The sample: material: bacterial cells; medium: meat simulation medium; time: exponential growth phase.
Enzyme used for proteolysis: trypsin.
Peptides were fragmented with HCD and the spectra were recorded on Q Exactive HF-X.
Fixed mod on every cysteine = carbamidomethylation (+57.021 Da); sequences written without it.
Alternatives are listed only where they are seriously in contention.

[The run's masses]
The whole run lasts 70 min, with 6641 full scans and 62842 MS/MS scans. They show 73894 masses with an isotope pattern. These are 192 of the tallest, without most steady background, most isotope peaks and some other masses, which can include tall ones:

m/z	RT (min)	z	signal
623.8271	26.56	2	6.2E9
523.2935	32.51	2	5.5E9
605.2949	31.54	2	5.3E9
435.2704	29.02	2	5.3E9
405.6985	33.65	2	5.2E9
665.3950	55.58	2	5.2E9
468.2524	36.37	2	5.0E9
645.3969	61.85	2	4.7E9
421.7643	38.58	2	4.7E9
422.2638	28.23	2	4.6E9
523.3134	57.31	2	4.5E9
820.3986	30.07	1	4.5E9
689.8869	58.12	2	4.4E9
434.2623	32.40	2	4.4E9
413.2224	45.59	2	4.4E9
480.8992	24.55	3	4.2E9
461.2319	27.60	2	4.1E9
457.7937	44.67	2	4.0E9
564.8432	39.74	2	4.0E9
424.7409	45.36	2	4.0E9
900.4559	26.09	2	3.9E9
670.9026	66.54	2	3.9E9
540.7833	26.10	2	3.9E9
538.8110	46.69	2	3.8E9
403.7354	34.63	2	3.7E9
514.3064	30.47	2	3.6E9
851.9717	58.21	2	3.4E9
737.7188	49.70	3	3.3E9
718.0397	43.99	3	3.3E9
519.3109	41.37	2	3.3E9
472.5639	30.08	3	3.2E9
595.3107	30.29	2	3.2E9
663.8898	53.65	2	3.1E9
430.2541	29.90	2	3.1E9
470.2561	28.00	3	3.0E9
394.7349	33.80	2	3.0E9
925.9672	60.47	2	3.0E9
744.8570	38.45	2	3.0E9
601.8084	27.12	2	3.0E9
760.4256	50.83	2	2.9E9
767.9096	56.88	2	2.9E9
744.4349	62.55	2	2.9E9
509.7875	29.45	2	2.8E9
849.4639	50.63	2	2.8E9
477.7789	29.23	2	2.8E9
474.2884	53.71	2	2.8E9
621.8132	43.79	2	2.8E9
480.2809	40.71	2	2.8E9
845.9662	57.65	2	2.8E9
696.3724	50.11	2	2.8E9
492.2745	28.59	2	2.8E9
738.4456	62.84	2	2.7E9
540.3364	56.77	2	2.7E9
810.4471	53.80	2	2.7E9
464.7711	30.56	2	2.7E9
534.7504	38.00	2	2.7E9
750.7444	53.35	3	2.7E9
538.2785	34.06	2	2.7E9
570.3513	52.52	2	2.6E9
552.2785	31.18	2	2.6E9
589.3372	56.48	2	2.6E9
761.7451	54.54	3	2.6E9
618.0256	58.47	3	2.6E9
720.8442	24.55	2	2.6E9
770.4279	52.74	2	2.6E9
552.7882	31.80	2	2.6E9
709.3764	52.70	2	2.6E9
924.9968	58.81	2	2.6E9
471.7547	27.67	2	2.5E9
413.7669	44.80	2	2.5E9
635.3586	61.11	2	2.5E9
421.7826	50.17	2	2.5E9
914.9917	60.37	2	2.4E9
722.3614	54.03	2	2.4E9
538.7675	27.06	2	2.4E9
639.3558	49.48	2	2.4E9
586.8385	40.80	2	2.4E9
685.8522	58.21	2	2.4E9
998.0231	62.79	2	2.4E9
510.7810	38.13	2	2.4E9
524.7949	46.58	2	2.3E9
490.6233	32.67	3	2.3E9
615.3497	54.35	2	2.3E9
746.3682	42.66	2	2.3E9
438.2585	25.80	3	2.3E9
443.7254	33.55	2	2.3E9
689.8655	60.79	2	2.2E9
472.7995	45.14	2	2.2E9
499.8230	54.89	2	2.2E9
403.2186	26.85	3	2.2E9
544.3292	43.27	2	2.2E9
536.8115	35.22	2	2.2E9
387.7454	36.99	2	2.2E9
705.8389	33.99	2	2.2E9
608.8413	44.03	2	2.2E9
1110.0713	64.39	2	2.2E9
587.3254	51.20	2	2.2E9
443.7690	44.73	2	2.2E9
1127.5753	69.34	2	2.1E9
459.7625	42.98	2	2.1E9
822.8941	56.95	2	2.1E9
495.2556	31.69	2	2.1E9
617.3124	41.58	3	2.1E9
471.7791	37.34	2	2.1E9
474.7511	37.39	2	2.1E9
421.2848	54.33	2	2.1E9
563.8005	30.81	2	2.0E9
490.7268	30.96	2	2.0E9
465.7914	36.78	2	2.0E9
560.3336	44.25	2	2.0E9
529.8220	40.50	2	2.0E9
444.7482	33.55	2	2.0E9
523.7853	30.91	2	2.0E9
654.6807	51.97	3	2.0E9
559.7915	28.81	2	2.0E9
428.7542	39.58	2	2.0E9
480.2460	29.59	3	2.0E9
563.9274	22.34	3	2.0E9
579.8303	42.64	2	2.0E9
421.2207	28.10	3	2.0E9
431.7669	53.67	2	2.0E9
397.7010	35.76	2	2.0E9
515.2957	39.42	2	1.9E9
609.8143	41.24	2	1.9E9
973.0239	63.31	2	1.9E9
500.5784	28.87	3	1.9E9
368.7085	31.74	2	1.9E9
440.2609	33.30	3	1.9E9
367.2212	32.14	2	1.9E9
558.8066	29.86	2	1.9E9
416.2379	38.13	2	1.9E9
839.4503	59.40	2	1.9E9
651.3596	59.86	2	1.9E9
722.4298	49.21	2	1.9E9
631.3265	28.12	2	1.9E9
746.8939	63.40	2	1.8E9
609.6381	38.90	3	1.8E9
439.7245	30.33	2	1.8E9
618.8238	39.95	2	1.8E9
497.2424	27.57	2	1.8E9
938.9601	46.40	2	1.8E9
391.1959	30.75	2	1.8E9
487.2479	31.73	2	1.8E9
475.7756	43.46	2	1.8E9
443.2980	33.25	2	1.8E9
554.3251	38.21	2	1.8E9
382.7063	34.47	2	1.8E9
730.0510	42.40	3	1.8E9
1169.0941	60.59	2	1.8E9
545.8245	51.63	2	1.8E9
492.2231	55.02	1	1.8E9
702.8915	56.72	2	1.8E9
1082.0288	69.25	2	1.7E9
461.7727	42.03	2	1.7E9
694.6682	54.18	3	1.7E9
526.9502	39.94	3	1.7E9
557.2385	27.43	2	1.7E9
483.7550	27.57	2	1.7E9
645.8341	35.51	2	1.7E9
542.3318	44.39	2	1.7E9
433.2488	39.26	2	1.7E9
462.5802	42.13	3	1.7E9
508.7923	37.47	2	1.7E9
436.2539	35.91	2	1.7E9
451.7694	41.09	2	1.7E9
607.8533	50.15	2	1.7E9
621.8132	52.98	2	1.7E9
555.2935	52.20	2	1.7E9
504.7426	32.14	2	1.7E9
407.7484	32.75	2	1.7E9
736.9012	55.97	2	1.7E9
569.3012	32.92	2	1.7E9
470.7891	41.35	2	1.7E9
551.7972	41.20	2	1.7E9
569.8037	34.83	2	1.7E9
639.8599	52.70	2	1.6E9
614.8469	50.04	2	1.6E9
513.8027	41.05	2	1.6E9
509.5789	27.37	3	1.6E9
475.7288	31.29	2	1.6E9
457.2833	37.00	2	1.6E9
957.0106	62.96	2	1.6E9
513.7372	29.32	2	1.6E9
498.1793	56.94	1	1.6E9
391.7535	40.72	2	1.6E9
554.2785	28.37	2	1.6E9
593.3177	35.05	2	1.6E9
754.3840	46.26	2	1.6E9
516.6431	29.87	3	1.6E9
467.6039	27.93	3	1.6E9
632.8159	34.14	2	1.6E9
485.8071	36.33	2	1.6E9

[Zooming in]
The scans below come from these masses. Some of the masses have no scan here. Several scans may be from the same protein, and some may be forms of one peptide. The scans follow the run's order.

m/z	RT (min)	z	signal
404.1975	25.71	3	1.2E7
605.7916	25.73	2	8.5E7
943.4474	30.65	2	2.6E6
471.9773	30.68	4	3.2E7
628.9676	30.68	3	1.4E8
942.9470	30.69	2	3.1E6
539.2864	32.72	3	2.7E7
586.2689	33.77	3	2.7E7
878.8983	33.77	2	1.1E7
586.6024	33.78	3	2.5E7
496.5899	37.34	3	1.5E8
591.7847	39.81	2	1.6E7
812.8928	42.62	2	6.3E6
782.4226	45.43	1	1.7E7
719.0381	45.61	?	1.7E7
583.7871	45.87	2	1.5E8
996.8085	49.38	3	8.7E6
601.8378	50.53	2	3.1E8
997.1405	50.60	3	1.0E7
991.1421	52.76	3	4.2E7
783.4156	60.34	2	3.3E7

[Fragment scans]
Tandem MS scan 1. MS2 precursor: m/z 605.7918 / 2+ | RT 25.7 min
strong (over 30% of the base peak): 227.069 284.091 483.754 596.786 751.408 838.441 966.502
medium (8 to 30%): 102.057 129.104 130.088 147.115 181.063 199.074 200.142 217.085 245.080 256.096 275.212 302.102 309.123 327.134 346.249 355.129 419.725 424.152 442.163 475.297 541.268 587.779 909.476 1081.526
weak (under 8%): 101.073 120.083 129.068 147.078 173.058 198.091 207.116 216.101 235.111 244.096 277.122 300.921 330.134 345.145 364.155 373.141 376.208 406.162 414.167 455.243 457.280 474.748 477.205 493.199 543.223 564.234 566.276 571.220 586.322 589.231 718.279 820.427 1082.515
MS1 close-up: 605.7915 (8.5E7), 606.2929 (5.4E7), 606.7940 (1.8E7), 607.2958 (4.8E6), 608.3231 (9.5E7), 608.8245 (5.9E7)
Ion assignments:
147.12 y1
275.21 y2
346.25 y3
475.30 y4
751.41 y6
376.21 y6++
838.44 y7
419.73 y7++
909.48 y8
455.24 y8++
966.50 y9
483.75 y9++
1081.53 y10
541.27 y10++
245.08 b2
302.10 b3
373.14 b4
129.10 y1-H2O
130.09 y1-NH3
457.28 y4-H2O
586.32 y5-H2O
820.43 y7-H2O
474.75 y9-H2O++
227.07 b2-H2O
284.09 b3-H2O
355.13 b4-H2O
442.16 b5-H2O
589.23 b6-H2O
718.28 b7-H2O
102.06 a1
217.09 a2
345.15 a4
596.79 precursor-H2O++
101.07 int. GA-CO
129.07 int. GA
173.06 int. DG
198.09 int. GAS-H2O
200.14 int. AK
207.12 int. SF-CO
216.10 int. GAS
235.11 int. SF
244.10 int. DGA
277.12 int. FE
330.13 int. EEA
364.16 int. SFE
477.21 int. FEEA
493.20 int. SFEE
120.08 immonium F
Possible identities:
#1 EDGASFEEAKK: near certain, 99%

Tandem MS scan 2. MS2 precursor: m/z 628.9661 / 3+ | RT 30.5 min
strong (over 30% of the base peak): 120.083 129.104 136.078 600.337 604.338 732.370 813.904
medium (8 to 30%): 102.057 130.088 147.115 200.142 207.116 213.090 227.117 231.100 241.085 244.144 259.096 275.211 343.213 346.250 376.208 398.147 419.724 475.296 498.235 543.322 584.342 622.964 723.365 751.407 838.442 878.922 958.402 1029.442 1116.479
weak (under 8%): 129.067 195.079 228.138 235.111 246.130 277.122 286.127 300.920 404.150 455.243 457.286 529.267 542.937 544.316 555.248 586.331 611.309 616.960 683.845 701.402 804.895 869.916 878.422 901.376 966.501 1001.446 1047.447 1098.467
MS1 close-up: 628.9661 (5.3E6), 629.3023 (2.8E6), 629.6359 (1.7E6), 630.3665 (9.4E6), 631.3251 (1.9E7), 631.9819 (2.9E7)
Compared with scan 1, the neutral mass is about 674.31 Da heavier. Recurring here: scan 1's y3, y4, y6, y6++, y7, y7++, y8++ and y9. Shifted by that mass, divided by the ion's charge: scan 1's b4 to 1047.45 (b9 here), y10++ to 878.42 (y15++ here).
Ion assignments:
147.12 y1
275.21 y2
346.25 y3
475.30 y4
604.34 y5
751.41 y6
376.21 y6++
838.44 y7
419.72 y7++
455.24 y8++
966.50 y9
683.85 y12++
732.37 y13++
813.90 y14++
542.94 y14+++
878.42 y15++
259.10 b2
1047.45 b9
129.10 y1-H2O
130.09 y1-NH3
457.29 y4-H2O
586.33 y5-H2O
723.37 y13-H2O++
804.90 y14-H2O++
869.92 y15-NH3++
241.09 b2-H2O
404.15 b3-H2O
901.38 b7-H2O
958.40 b8-H2O
1029.44 b9-H2O
1116.48 b10-H2O
102.06 a1
231.10 a2
622.96 precursor-H2O+++
129.07 int. GA
200.14 int. AK
207.12 int. SF-CO
235.11 int. SF
277.12 int. FE
498.24 int. PRED
120.08 immonium F
136.08 immonium Y
878.92 y15++ M+1
Possible identities:
#1 EEYPREDGASFEEAKK: near certain, 99%

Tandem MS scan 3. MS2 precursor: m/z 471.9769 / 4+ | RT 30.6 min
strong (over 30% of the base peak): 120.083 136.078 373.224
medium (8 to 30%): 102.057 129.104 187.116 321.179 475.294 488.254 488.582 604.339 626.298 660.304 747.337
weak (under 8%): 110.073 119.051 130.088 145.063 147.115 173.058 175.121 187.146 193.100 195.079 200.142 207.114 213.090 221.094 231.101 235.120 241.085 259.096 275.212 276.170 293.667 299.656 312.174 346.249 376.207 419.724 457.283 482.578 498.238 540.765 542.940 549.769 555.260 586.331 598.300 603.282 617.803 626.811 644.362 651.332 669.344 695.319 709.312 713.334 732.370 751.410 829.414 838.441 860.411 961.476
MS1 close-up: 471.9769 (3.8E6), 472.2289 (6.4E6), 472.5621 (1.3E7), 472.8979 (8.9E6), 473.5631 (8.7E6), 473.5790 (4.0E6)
The same neutral mass as scan 2, at another charge and at about the same time. Recurring here: that scan's y4, y5, y6, y6++, y7, y7++, y13++ and y14+++.
Ion assignments:
147.12 y1
275.21 y2
346.25 y3
475.29 y4
604.34 y5
751.41 y6
376.21 y6++
838.44 y7
419.72 y7++
732.37 y13++
488.58 y13+++
542.94 y14+++
259.10 b2
129.10 y1-H2O
130.09 y1-NH3
457.28 y4-H2O
586.33 y5-H2O
293.67 y5-H2O++
241.09 b2-H2O
102.06 a1
231.10 a2
145.06 int. DG-CO
173.06 int. DG
200.14 int. AK
498.24 int. PRED
555.26 int. PREDG
626.30 int. PREDGA
120.08 immonium F
136.08 immonium Y
Possible identities:
#1 EEYPREDGASFEEAKK: near certain, 99%
Probably co-isolated: YGPHTLSGDDPTR, charge 3, m/z 472.56; its peaks: y1 175.12, b2 221.09, y2 276.17, y3 373.22, y4 488.25, y5 603.28, y6 660.30, b6 669.34, y7 747.34, y9 961.48

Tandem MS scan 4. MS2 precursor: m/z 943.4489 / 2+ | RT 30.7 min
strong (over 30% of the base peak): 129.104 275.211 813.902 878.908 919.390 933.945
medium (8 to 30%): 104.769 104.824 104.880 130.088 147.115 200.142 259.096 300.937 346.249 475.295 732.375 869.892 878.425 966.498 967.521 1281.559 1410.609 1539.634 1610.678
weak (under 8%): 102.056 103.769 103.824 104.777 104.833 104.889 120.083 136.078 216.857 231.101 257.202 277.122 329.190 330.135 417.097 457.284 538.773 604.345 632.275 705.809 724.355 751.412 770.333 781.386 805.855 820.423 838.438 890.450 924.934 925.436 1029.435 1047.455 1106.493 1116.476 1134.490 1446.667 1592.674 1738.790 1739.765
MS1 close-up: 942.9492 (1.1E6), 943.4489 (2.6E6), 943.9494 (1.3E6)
Ion assignments:
147.12 y1
275.21 y2
346.25 y3
475.30 y4
604.35 y5
751.41 y6
838.44 y7
966.50 y9
732.38 y13++
813.90 y14++
878.43 y15++
259.10 b2
919.39 b7
1047.46 b9
1134.49 b10
1281.56 b11
1410.61 b12
705.81 b12++
1539.63 b13
770.33 b13++
1610.68 b14
805.86 b14++
1738.79 b15
869.89 b15++
129.10 y1-H2O
130.09 y1-NH3
257.20 y2-H2O
457.28 y4-H2O
820.42 y7-H2O
1029.44 b9-H2O
1116.48 b10-H2O
632.28 b11-H2O++
1592.67 b14-H2O
102.06 a1
231.10 a2
1106.49 a10
933.95 precursor-H2O++
200.14 int. AK
277.12 int. FE
330.14 int. EEA
120.08 immonium F
136.08 immonium Y
Possible identities:
#1 EEYPREDGASFEEAKK via the M+1 peak: near certain, 99%

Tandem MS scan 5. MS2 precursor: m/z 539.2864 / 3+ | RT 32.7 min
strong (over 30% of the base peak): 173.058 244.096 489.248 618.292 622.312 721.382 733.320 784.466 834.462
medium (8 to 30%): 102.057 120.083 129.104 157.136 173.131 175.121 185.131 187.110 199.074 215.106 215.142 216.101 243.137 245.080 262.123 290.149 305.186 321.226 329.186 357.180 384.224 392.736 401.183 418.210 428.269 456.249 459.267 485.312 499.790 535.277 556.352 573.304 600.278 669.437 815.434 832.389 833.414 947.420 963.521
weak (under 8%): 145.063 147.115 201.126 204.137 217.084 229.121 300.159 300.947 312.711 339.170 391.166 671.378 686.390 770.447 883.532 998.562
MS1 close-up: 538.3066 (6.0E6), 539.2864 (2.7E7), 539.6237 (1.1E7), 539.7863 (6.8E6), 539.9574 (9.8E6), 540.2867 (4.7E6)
Ion assignments:
175.12 y1
290.15 y2
418.21 y3
489.25 y4
618.29 y5
733.32 y6
832.39 y7
947.42 y8
129.10 b2++
485.31 b4
556.35 b5
669.44 b6
784.47 b7
392.74 b7++
883.53 b8
998.56 b9
499.79 b9++
401.18 y3-NH3
600.28 y5-H2O
384.22 b7-NH3++
300.16 int. IDA
102.06 immonium E
Possible identities:
#1 KKIDALDVDEAQDR: near certain, 99%

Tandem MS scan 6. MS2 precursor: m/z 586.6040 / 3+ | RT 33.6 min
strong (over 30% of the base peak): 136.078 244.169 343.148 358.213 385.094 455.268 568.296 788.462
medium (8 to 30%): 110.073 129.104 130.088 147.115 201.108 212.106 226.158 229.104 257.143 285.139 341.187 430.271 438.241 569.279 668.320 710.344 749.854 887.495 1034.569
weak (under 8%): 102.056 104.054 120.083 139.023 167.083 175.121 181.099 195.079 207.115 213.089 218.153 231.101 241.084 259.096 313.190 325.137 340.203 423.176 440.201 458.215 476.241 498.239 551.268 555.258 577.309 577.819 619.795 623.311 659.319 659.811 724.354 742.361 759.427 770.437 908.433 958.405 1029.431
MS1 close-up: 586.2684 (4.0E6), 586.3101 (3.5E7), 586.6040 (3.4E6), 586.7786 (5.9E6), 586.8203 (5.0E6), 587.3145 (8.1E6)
Ion assignments:
147.12 y1
218.15 y2
476.24 y4
623.31 y5
710.34 y6
619.80 y11++
668.32 y12++
749.85 y13++
259.10 b2
129.10 y1-H2O
130.09 y1-NH3
659.32 y12-H2O++
659.81 y12-NH3++
241.08 b2-H2O
958.41 b8-H2O
1029.43 b9-H2O
102.06 a1
231.10 a2
120.08 immonium F
136.08 immonium Y
Possible identities:
#1 EEYPREDGASFEEAK via the M+1 peak: near certain, 99%

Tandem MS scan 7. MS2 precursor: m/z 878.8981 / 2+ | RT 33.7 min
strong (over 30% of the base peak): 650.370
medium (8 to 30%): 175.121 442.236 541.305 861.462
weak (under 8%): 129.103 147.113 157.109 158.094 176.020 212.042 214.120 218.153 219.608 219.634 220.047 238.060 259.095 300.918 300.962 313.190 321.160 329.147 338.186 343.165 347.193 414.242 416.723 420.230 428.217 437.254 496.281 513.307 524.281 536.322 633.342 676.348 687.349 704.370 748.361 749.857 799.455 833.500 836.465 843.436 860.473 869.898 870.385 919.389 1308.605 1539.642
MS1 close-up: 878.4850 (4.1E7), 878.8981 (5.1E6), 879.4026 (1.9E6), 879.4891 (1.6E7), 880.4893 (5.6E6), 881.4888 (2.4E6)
Against scan 2, the neutral mass is about 128.09 Da lighter. Shared peaks include that scan's b2 and y1. Moved by the same mass, divided by the ion's charge: that scan's y3 to 218.15 (y2 here), y4 to 347.19 (y3 here), y14++ to 749.86 (y13++ here).
Ion assignments:
147.11 y1
218.15 y2
347.19 y3
749.86 y13++
259.10 b2
919.39 b7
1539.64 b13
129.10 y1-H2O
869.90 precursor-H2O++
870.39 precursor-NH3++
Possible identities:
#1 EEYPREDGASFEEAK: very likely, 90%

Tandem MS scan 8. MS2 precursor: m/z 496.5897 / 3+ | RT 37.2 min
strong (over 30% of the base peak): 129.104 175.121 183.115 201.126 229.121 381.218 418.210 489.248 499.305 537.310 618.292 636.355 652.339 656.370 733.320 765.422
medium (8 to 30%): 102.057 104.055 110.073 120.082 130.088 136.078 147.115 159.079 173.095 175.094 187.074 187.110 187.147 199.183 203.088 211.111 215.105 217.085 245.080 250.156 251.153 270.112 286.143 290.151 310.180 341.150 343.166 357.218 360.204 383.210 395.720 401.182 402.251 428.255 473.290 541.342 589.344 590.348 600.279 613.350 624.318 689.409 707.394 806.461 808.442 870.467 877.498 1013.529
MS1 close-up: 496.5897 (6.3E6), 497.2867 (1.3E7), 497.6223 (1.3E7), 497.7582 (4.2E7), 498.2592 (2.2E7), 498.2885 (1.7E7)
Against scan 5, the neutral mass is about 128.09 Da lighter. Shared peaks include that scan's y1, y2, y3, y4, y5 and y6. Shifted by that mass: that scan's b4 to 357.22 (b3 here), b5 to 428.26 (b4 here), b6 to 541.34 (b5 here), b7 to 656.37 (b6 here), b9 to 870.47 (b8 here).
Ion assignments:
175.12 y1
290.15 y2
418.21 y3
489.25 y4
618.29 y5
733.32 y6
357.22 b3
428.26 b4
541.34 b5
656.37 b6
870.47 b8
401.18 y3-NH3
600.28 y5-H2O
102.06 immonium E
Possible identities:
#1 KIDALDVDEAQDR: near certain, 99%
Probably co-isolated: EVIDGVAYK, charge 2, m/z 497.27; its peaks: y1 147.12, b2 229.12, y2 310.18, y3 381.22, y5 537.31, y6 652.34, y7 765.42

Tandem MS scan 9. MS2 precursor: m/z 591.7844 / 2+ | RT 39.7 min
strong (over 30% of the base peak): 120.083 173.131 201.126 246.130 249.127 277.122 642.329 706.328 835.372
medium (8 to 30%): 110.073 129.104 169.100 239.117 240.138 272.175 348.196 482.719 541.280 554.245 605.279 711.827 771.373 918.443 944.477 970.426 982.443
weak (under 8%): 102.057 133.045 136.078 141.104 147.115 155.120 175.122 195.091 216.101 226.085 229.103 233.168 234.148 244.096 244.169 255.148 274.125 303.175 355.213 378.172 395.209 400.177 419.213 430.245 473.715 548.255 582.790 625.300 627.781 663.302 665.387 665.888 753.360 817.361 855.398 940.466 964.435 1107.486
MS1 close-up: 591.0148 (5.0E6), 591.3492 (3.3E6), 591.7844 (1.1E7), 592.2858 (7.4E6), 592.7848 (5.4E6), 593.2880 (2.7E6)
Ion assignments:
175.12 y1
272.18 y2
419.21 y3
548.26 y4
605.28 y5
706.33 y6
835.37 y7
982.44 y8
201.13 b2
348.20 b3
255.15 y2-NH3
355.21 y3-CH4SO
541.28 y5-CH4SO
642.33 y6-CH4SO
771.37 y7-CH4SO
817.36 y7-H2O
918.44 y8-CH4SO
964.44 y8-H2O
482.72 y8-H2O++
173.13 a2
249.13 int. FE-CO
277.12 int. FE
378.17 int. FET
102.06 immonium E
120.08 immonium F
Possible identities:
#1 SLFETGEM[+15.9949]PR: near certain, 99%

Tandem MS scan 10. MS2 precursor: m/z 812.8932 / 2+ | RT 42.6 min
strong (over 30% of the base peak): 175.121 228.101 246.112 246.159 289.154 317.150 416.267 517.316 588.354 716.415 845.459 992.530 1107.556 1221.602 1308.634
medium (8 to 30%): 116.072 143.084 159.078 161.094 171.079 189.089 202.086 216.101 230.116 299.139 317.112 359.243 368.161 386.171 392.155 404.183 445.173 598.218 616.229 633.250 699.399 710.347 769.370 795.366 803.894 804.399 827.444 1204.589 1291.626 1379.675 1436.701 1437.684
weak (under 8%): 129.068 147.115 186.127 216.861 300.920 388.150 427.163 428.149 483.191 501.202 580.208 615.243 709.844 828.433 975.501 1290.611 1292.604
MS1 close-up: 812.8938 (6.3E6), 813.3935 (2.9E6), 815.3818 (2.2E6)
Ion assignments:
175.12 y1
246.16 y2
359.24 y3
416.27 y4
517.32 y5
588.35 y6
716.42 y7
845.46 y8
992.53 y9
1107.56 y10
1221.60 y11
1308.63 y12
1379.68 y13
1436.70 y14
769.37 y15++
189.09 b2
246.11 b3
317.15 b4
404.18 b5
633.25 b7
827.44 y8-H2O
828.43 y8-NH3
975.50 y9-NH3
709.84 y14-H2O++
171.08 b2-H2O
228.10 b3-H2O
299.14 b4-H2O
386.17 b5-H2O
501.20 b6-NH3
615.24 b7-H2O
616.23 b7-NH3
161.09 a2
289.15 a4
803.89 precursor-H2O++
129.07 int. GA
159.08 int. TG
202.09 int. SN
216.10 int. GAS
230.12 int. TGA
317.11 int. SND
388.15 int. ASND
710.35 y14-H2O++ M+1
804.40 precursor-H2O++ M+1
Possible identities:
#1 STGASNDFEQATGLAR: near certain, 99%

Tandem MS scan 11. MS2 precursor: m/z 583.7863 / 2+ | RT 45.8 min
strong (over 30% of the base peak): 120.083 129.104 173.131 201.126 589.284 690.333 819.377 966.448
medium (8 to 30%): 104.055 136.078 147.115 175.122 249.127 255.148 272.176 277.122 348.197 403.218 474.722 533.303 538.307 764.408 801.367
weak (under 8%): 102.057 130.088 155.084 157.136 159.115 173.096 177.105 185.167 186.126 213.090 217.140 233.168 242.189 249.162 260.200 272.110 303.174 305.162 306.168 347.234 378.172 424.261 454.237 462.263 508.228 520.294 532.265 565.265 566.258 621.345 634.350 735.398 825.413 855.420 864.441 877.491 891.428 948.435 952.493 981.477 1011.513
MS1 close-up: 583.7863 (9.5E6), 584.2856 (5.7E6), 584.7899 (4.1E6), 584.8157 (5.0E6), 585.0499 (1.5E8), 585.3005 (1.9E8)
Compared with scan 9, this peptide measures about 16.00 Da lighter. Shared peaks include scan 9's b2, b3, y1 and y2. Moved by the same mass: that scan's y3 to 403.22, y4 to 532.27, y5 to 589.28, y6 to 690.33, y7 to 819.38.
Ion assignments:
175.12 y1
272.18 y2
403.22 y3
532.27 y4
589.28 y5
690.33 y6
819.38 y7
966.45 y8
201.13 b2
348.20 b3
255.15 y2-NH3
801.37 y7-H2O
948.44 y8-H2O
474.72 y8-H2O++
173.13 a2
249.13 int. FE-CO
277.12 int. FE
378.17 int. FET
102.06 immonium E
104.06 immonium M
120.08 immonium F
Possible identities:
#1 SLFETGEMPR: near certain, 99%

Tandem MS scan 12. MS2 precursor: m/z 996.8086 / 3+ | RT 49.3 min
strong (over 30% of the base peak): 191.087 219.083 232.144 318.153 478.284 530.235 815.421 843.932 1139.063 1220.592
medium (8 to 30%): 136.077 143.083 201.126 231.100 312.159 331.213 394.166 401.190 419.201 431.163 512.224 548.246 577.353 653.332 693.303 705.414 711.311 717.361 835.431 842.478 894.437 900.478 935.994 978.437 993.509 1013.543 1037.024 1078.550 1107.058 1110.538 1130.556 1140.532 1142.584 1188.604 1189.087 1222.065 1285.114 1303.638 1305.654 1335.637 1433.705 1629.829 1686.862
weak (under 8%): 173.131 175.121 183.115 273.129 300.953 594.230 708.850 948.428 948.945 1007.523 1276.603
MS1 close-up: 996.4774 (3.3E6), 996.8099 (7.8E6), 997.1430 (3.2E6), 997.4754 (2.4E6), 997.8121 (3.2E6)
Ion assignments:
175.12 y1
232.14 y2
331.21 y3
478.28 y4
577.35 y5
705.41 y6
842.48 y7
1013.54 y9
1142.58 y10
1305.65 y11
653.33 y11++
1433.71 y12
717.36 y12++
1629.83 y14
815.42 y14++
1686.86 y15
843.93 y15++
900.48 y16++
935.99 y17++
993.51 y18++
1037.02 y19++
1110.54 y20++
1139.06 y21++
1220.59 y22++
1285.11 y23++
1335.64 y24++
219.08 b2
318.15 b3
419.20 b4
548.25 b5
711.31 b6
708.85 y12-NH3++
1078.55 y20-CH4SO++
1107.06 y21-CH4SO++
1276.60 y23-NH3++
1303.64 y24-CH4SO++
401.19 b4-H2O
530.24 b5-H2O
693.30 b6-H2O
191.09 a2
173.13 int. VT-CO
183.12 int. VT-H2O
201.13 int. VT
231.10 int. TE
394.17 int. TEY
136.08 immonium Y
Possible identities:
#1 SMVTEYGM[+15.9949]SDALGPVQYEGNHQVFVGR via the M+1 peak: near certain, 99%

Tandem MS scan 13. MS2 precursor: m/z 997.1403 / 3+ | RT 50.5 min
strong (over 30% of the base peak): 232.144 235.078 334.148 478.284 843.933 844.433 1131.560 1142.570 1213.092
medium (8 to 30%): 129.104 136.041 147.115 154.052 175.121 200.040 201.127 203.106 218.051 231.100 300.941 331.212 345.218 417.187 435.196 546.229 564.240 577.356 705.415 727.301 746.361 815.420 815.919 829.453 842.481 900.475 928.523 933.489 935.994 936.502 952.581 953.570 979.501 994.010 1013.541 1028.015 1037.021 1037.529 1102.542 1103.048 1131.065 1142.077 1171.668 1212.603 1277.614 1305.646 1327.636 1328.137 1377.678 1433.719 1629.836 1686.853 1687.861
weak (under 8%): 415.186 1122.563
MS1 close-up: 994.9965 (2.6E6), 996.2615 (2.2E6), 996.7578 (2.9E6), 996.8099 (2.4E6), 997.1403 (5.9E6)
Ion assignments:
175.12 y1
232.14 y2
331.21 y3
478.28 y4
577.36 y5
705.42 y6
842.48 y7
1013.54 y9
1305.65 y11
1433.72 y12
1629.84 y14
815.42 y14++
1686.85 y15
843.93 y15++
900.48 y16++
935.99 y17++
1037.02 y19++
1102.54 y20++
1131.07 y21++
1327.64 y24++
235.08 b2
334.15 b3
435.20 b4
564.24 b5
727.30 b6
1028.02 y19-H2O++
417.19 b4-H2O
546.23 b5-H2O
201.13 int. VT
203.11 int. TE-CO
231.10 int. TE
815.92 y14++ M+1
844.43 y15++ M+1
936.50 y17++ M+1
1037.53 y19++ M+1
1103.05 y20++ M+1
1131.56 y21++ M+1
1328.14 y24++ M+1
1687.86 y15 M+1
Possible identities:
#1 SM[+15.9949]VTEYGMSDALGPVQYEGNHQVFVGR via the M+2 peak: near certain, 99%

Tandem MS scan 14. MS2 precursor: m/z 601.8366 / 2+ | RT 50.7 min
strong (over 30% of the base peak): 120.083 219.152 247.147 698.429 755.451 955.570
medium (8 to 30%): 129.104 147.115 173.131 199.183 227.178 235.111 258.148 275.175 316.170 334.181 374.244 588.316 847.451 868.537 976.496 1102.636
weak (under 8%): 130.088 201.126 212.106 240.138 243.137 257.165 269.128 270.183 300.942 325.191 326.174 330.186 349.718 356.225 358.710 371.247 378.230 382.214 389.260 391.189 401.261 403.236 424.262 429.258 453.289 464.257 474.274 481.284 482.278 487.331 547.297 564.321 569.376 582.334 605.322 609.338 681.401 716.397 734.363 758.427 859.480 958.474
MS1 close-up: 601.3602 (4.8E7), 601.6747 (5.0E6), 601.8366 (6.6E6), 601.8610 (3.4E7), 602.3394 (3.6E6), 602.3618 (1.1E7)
Ion assignments:
147.12 y1
391.19 y3
605.32 y5
734.36 y6
847.45 y7
976.50 y8
227.18 b2
356.23 b3
129.10 y1-H2O
130.09 y1-NH3
258.15 y2-H2O
199.18 a2
Possible identities:
#1 LLELETLDEK: very likely, 90%
Probably co-isolated: VFSLGPNLVQK, charge 2, m/z 601.36; its peaks: b2 247.15, y2 275.18, b3 334.18, y3 374.24, y4 487.33, y6 698.43, y7 755.45, y8 868.54, y9 955.57, y10 1102.64

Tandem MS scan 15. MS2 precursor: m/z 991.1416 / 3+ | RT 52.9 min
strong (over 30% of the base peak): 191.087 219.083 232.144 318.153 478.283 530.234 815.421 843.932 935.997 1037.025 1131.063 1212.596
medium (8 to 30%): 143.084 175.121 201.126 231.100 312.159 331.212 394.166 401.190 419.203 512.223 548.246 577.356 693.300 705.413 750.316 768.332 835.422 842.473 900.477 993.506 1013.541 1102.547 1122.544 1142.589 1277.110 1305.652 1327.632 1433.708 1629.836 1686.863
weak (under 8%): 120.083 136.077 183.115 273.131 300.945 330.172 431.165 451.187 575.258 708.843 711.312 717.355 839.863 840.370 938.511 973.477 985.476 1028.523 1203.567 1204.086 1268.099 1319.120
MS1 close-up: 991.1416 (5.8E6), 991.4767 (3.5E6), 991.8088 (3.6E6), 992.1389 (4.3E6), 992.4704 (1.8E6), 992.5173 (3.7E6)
Ion assignments:
175.12 y1
232.14 y2
331.21 y3
478.28 y4
577.36 y5
705.41 y6
842.47 y7
1013.54 y9
1142.59 y10
1305.65 y11
1433.71 y12
717.36 y12++
1629.84 y14
815.42 y14++
1686.86 y15
843.93 y15++
900.48 y16++
936.00 y17++
993.51 y18++
1037.03 y19++
1102.55 y20++
1131.06 y21++
1212.60 y22++
1277.11 y23++
1327.63 y24++
219.08 b2
318.15 b3
419.20 b4
548.25 b5
711.31 b6
768.33 b7
708.84 y12-NH3++
835.42 y15-NH3++
1028.52 y19-NH3++
1122.54 y21-NH3++
1204.09 y22-NH3++
1268.10 y23-H2O++
1319.12 y24-NH3++
401.19 b4-H2O
530.23 b5-H2O
693.30 b6-H2O
750.32 b7-H2O
191.09 a2
985.48 precursor-NH3+++
183.12 int. VT-H2O
201.13 int. VT
231.10 int. TE
312.16 int. VTE-H2O
330.17 int. VTE
394.17 int. TEY
451.19 int. TEYG
120.08 immonium F
136.08 immonium Y
Possible identities:
#1 SMVTEYGMSDALGPVQYEGNHQVFVGR: near certain, 99%

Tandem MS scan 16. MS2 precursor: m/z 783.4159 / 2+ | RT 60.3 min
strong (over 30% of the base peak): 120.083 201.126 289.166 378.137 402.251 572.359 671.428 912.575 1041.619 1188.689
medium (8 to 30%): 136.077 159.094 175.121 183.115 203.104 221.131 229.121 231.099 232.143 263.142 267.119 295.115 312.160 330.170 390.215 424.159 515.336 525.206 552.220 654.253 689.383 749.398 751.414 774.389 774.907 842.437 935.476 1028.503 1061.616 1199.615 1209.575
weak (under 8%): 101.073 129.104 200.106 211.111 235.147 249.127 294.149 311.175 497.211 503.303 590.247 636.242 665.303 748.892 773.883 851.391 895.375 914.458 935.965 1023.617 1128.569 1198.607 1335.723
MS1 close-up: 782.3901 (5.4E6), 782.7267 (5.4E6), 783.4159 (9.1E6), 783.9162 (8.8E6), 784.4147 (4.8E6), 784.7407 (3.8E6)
Ion assignments:
175.12 y1
232.14 y2
289.17 y3
402.25 y4
515.34 y5
572.36 y6
671.43 y7
912.58 y9
1041.62 y10
1188.69 y11
1335.72 y12
231.10 b2
378.14 b3
525.21 b4
654.25 b5
636.24 b5-H2O
203.10 a2
497.21 a4
751.41 precursor-CH4SO++
774.91 precursor-NH3++
267.12 int. M[+15.9949]F-CO
295.12 int. M[+15.9949]F
424.16 int. EM[+15.9949]F
552.22 int. M[+15.9949]FEQ
101.07 immonium Q
120.08 immonium F
Possible identities:
#1 TEM[+15.9949]FEQIVGLLGGR: near certain, 99%

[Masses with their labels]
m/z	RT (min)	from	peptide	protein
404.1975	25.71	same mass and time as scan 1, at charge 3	EDGASFEEAKK	ftsH
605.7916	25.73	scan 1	EDGASFEEAKK	ftsH
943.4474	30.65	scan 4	EEYPREDGASFEEAKK via the M+1 peak	ftsH
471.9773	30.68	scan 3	EEYPREDGASFEEAKK	ftsH
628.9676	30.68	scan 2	EEYPREDGASFEEAKK	ftsH
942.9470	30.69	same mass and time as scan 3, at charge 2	EEYPREDGASFEEAKK	ftsH
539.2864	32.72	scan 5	KKIDALDVDEAQDR	ftsH
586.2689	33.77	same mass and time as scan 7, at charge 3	EEYPREDGASFEEAK	ftsH
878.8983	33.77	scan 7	EEYPREDGASFEEAK	ftsH
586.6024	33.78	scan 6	EEYPREDGASFEEAK via the M+1 peak	ftsH
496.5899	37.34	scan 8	KIDALDVDEAQDR	ftsH
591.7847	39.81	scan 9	SLFETGEM[+15.9949]PR	ftsH
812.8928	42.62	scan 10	STGASNDFEQATGLAR	ftsH
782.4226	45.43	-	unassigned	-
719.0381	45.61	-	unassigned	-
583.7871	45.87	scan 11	SLFETGEMPR	ftsH
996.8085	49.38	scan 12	SMVTEYGM[+15.9949]SDALGPVQYEGNHQVFVGR via the M+1 peak	ftsH
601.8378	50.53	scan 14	LLELETLDEK	ftsH
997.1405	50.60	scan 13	SM[+15.9949]VTEYGMSDALGPVQYEGNHQVFVGR via the M+2 peak	ftsH
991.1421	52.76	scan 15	SMVTEYGMSDALGPVQYEGNHQVFVGR	ftsH
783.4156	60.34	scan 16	TEM[+15.9949]FEQIVGLLGGR	ftsH

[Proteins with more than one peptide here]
- Scans 1, 2, 3, 4, 5, 6, 7, 8, 9, 10, 11, 12, 13, 14, 15 and 16: 10 peptides of ATP-dependent zinc metalloprotease FtsH (ftsH, A0AAW9K6C1). These scans cover residues 418-431, 500-513, 524-566, 615-624, 628-637 and 643-658 of its 711 residues.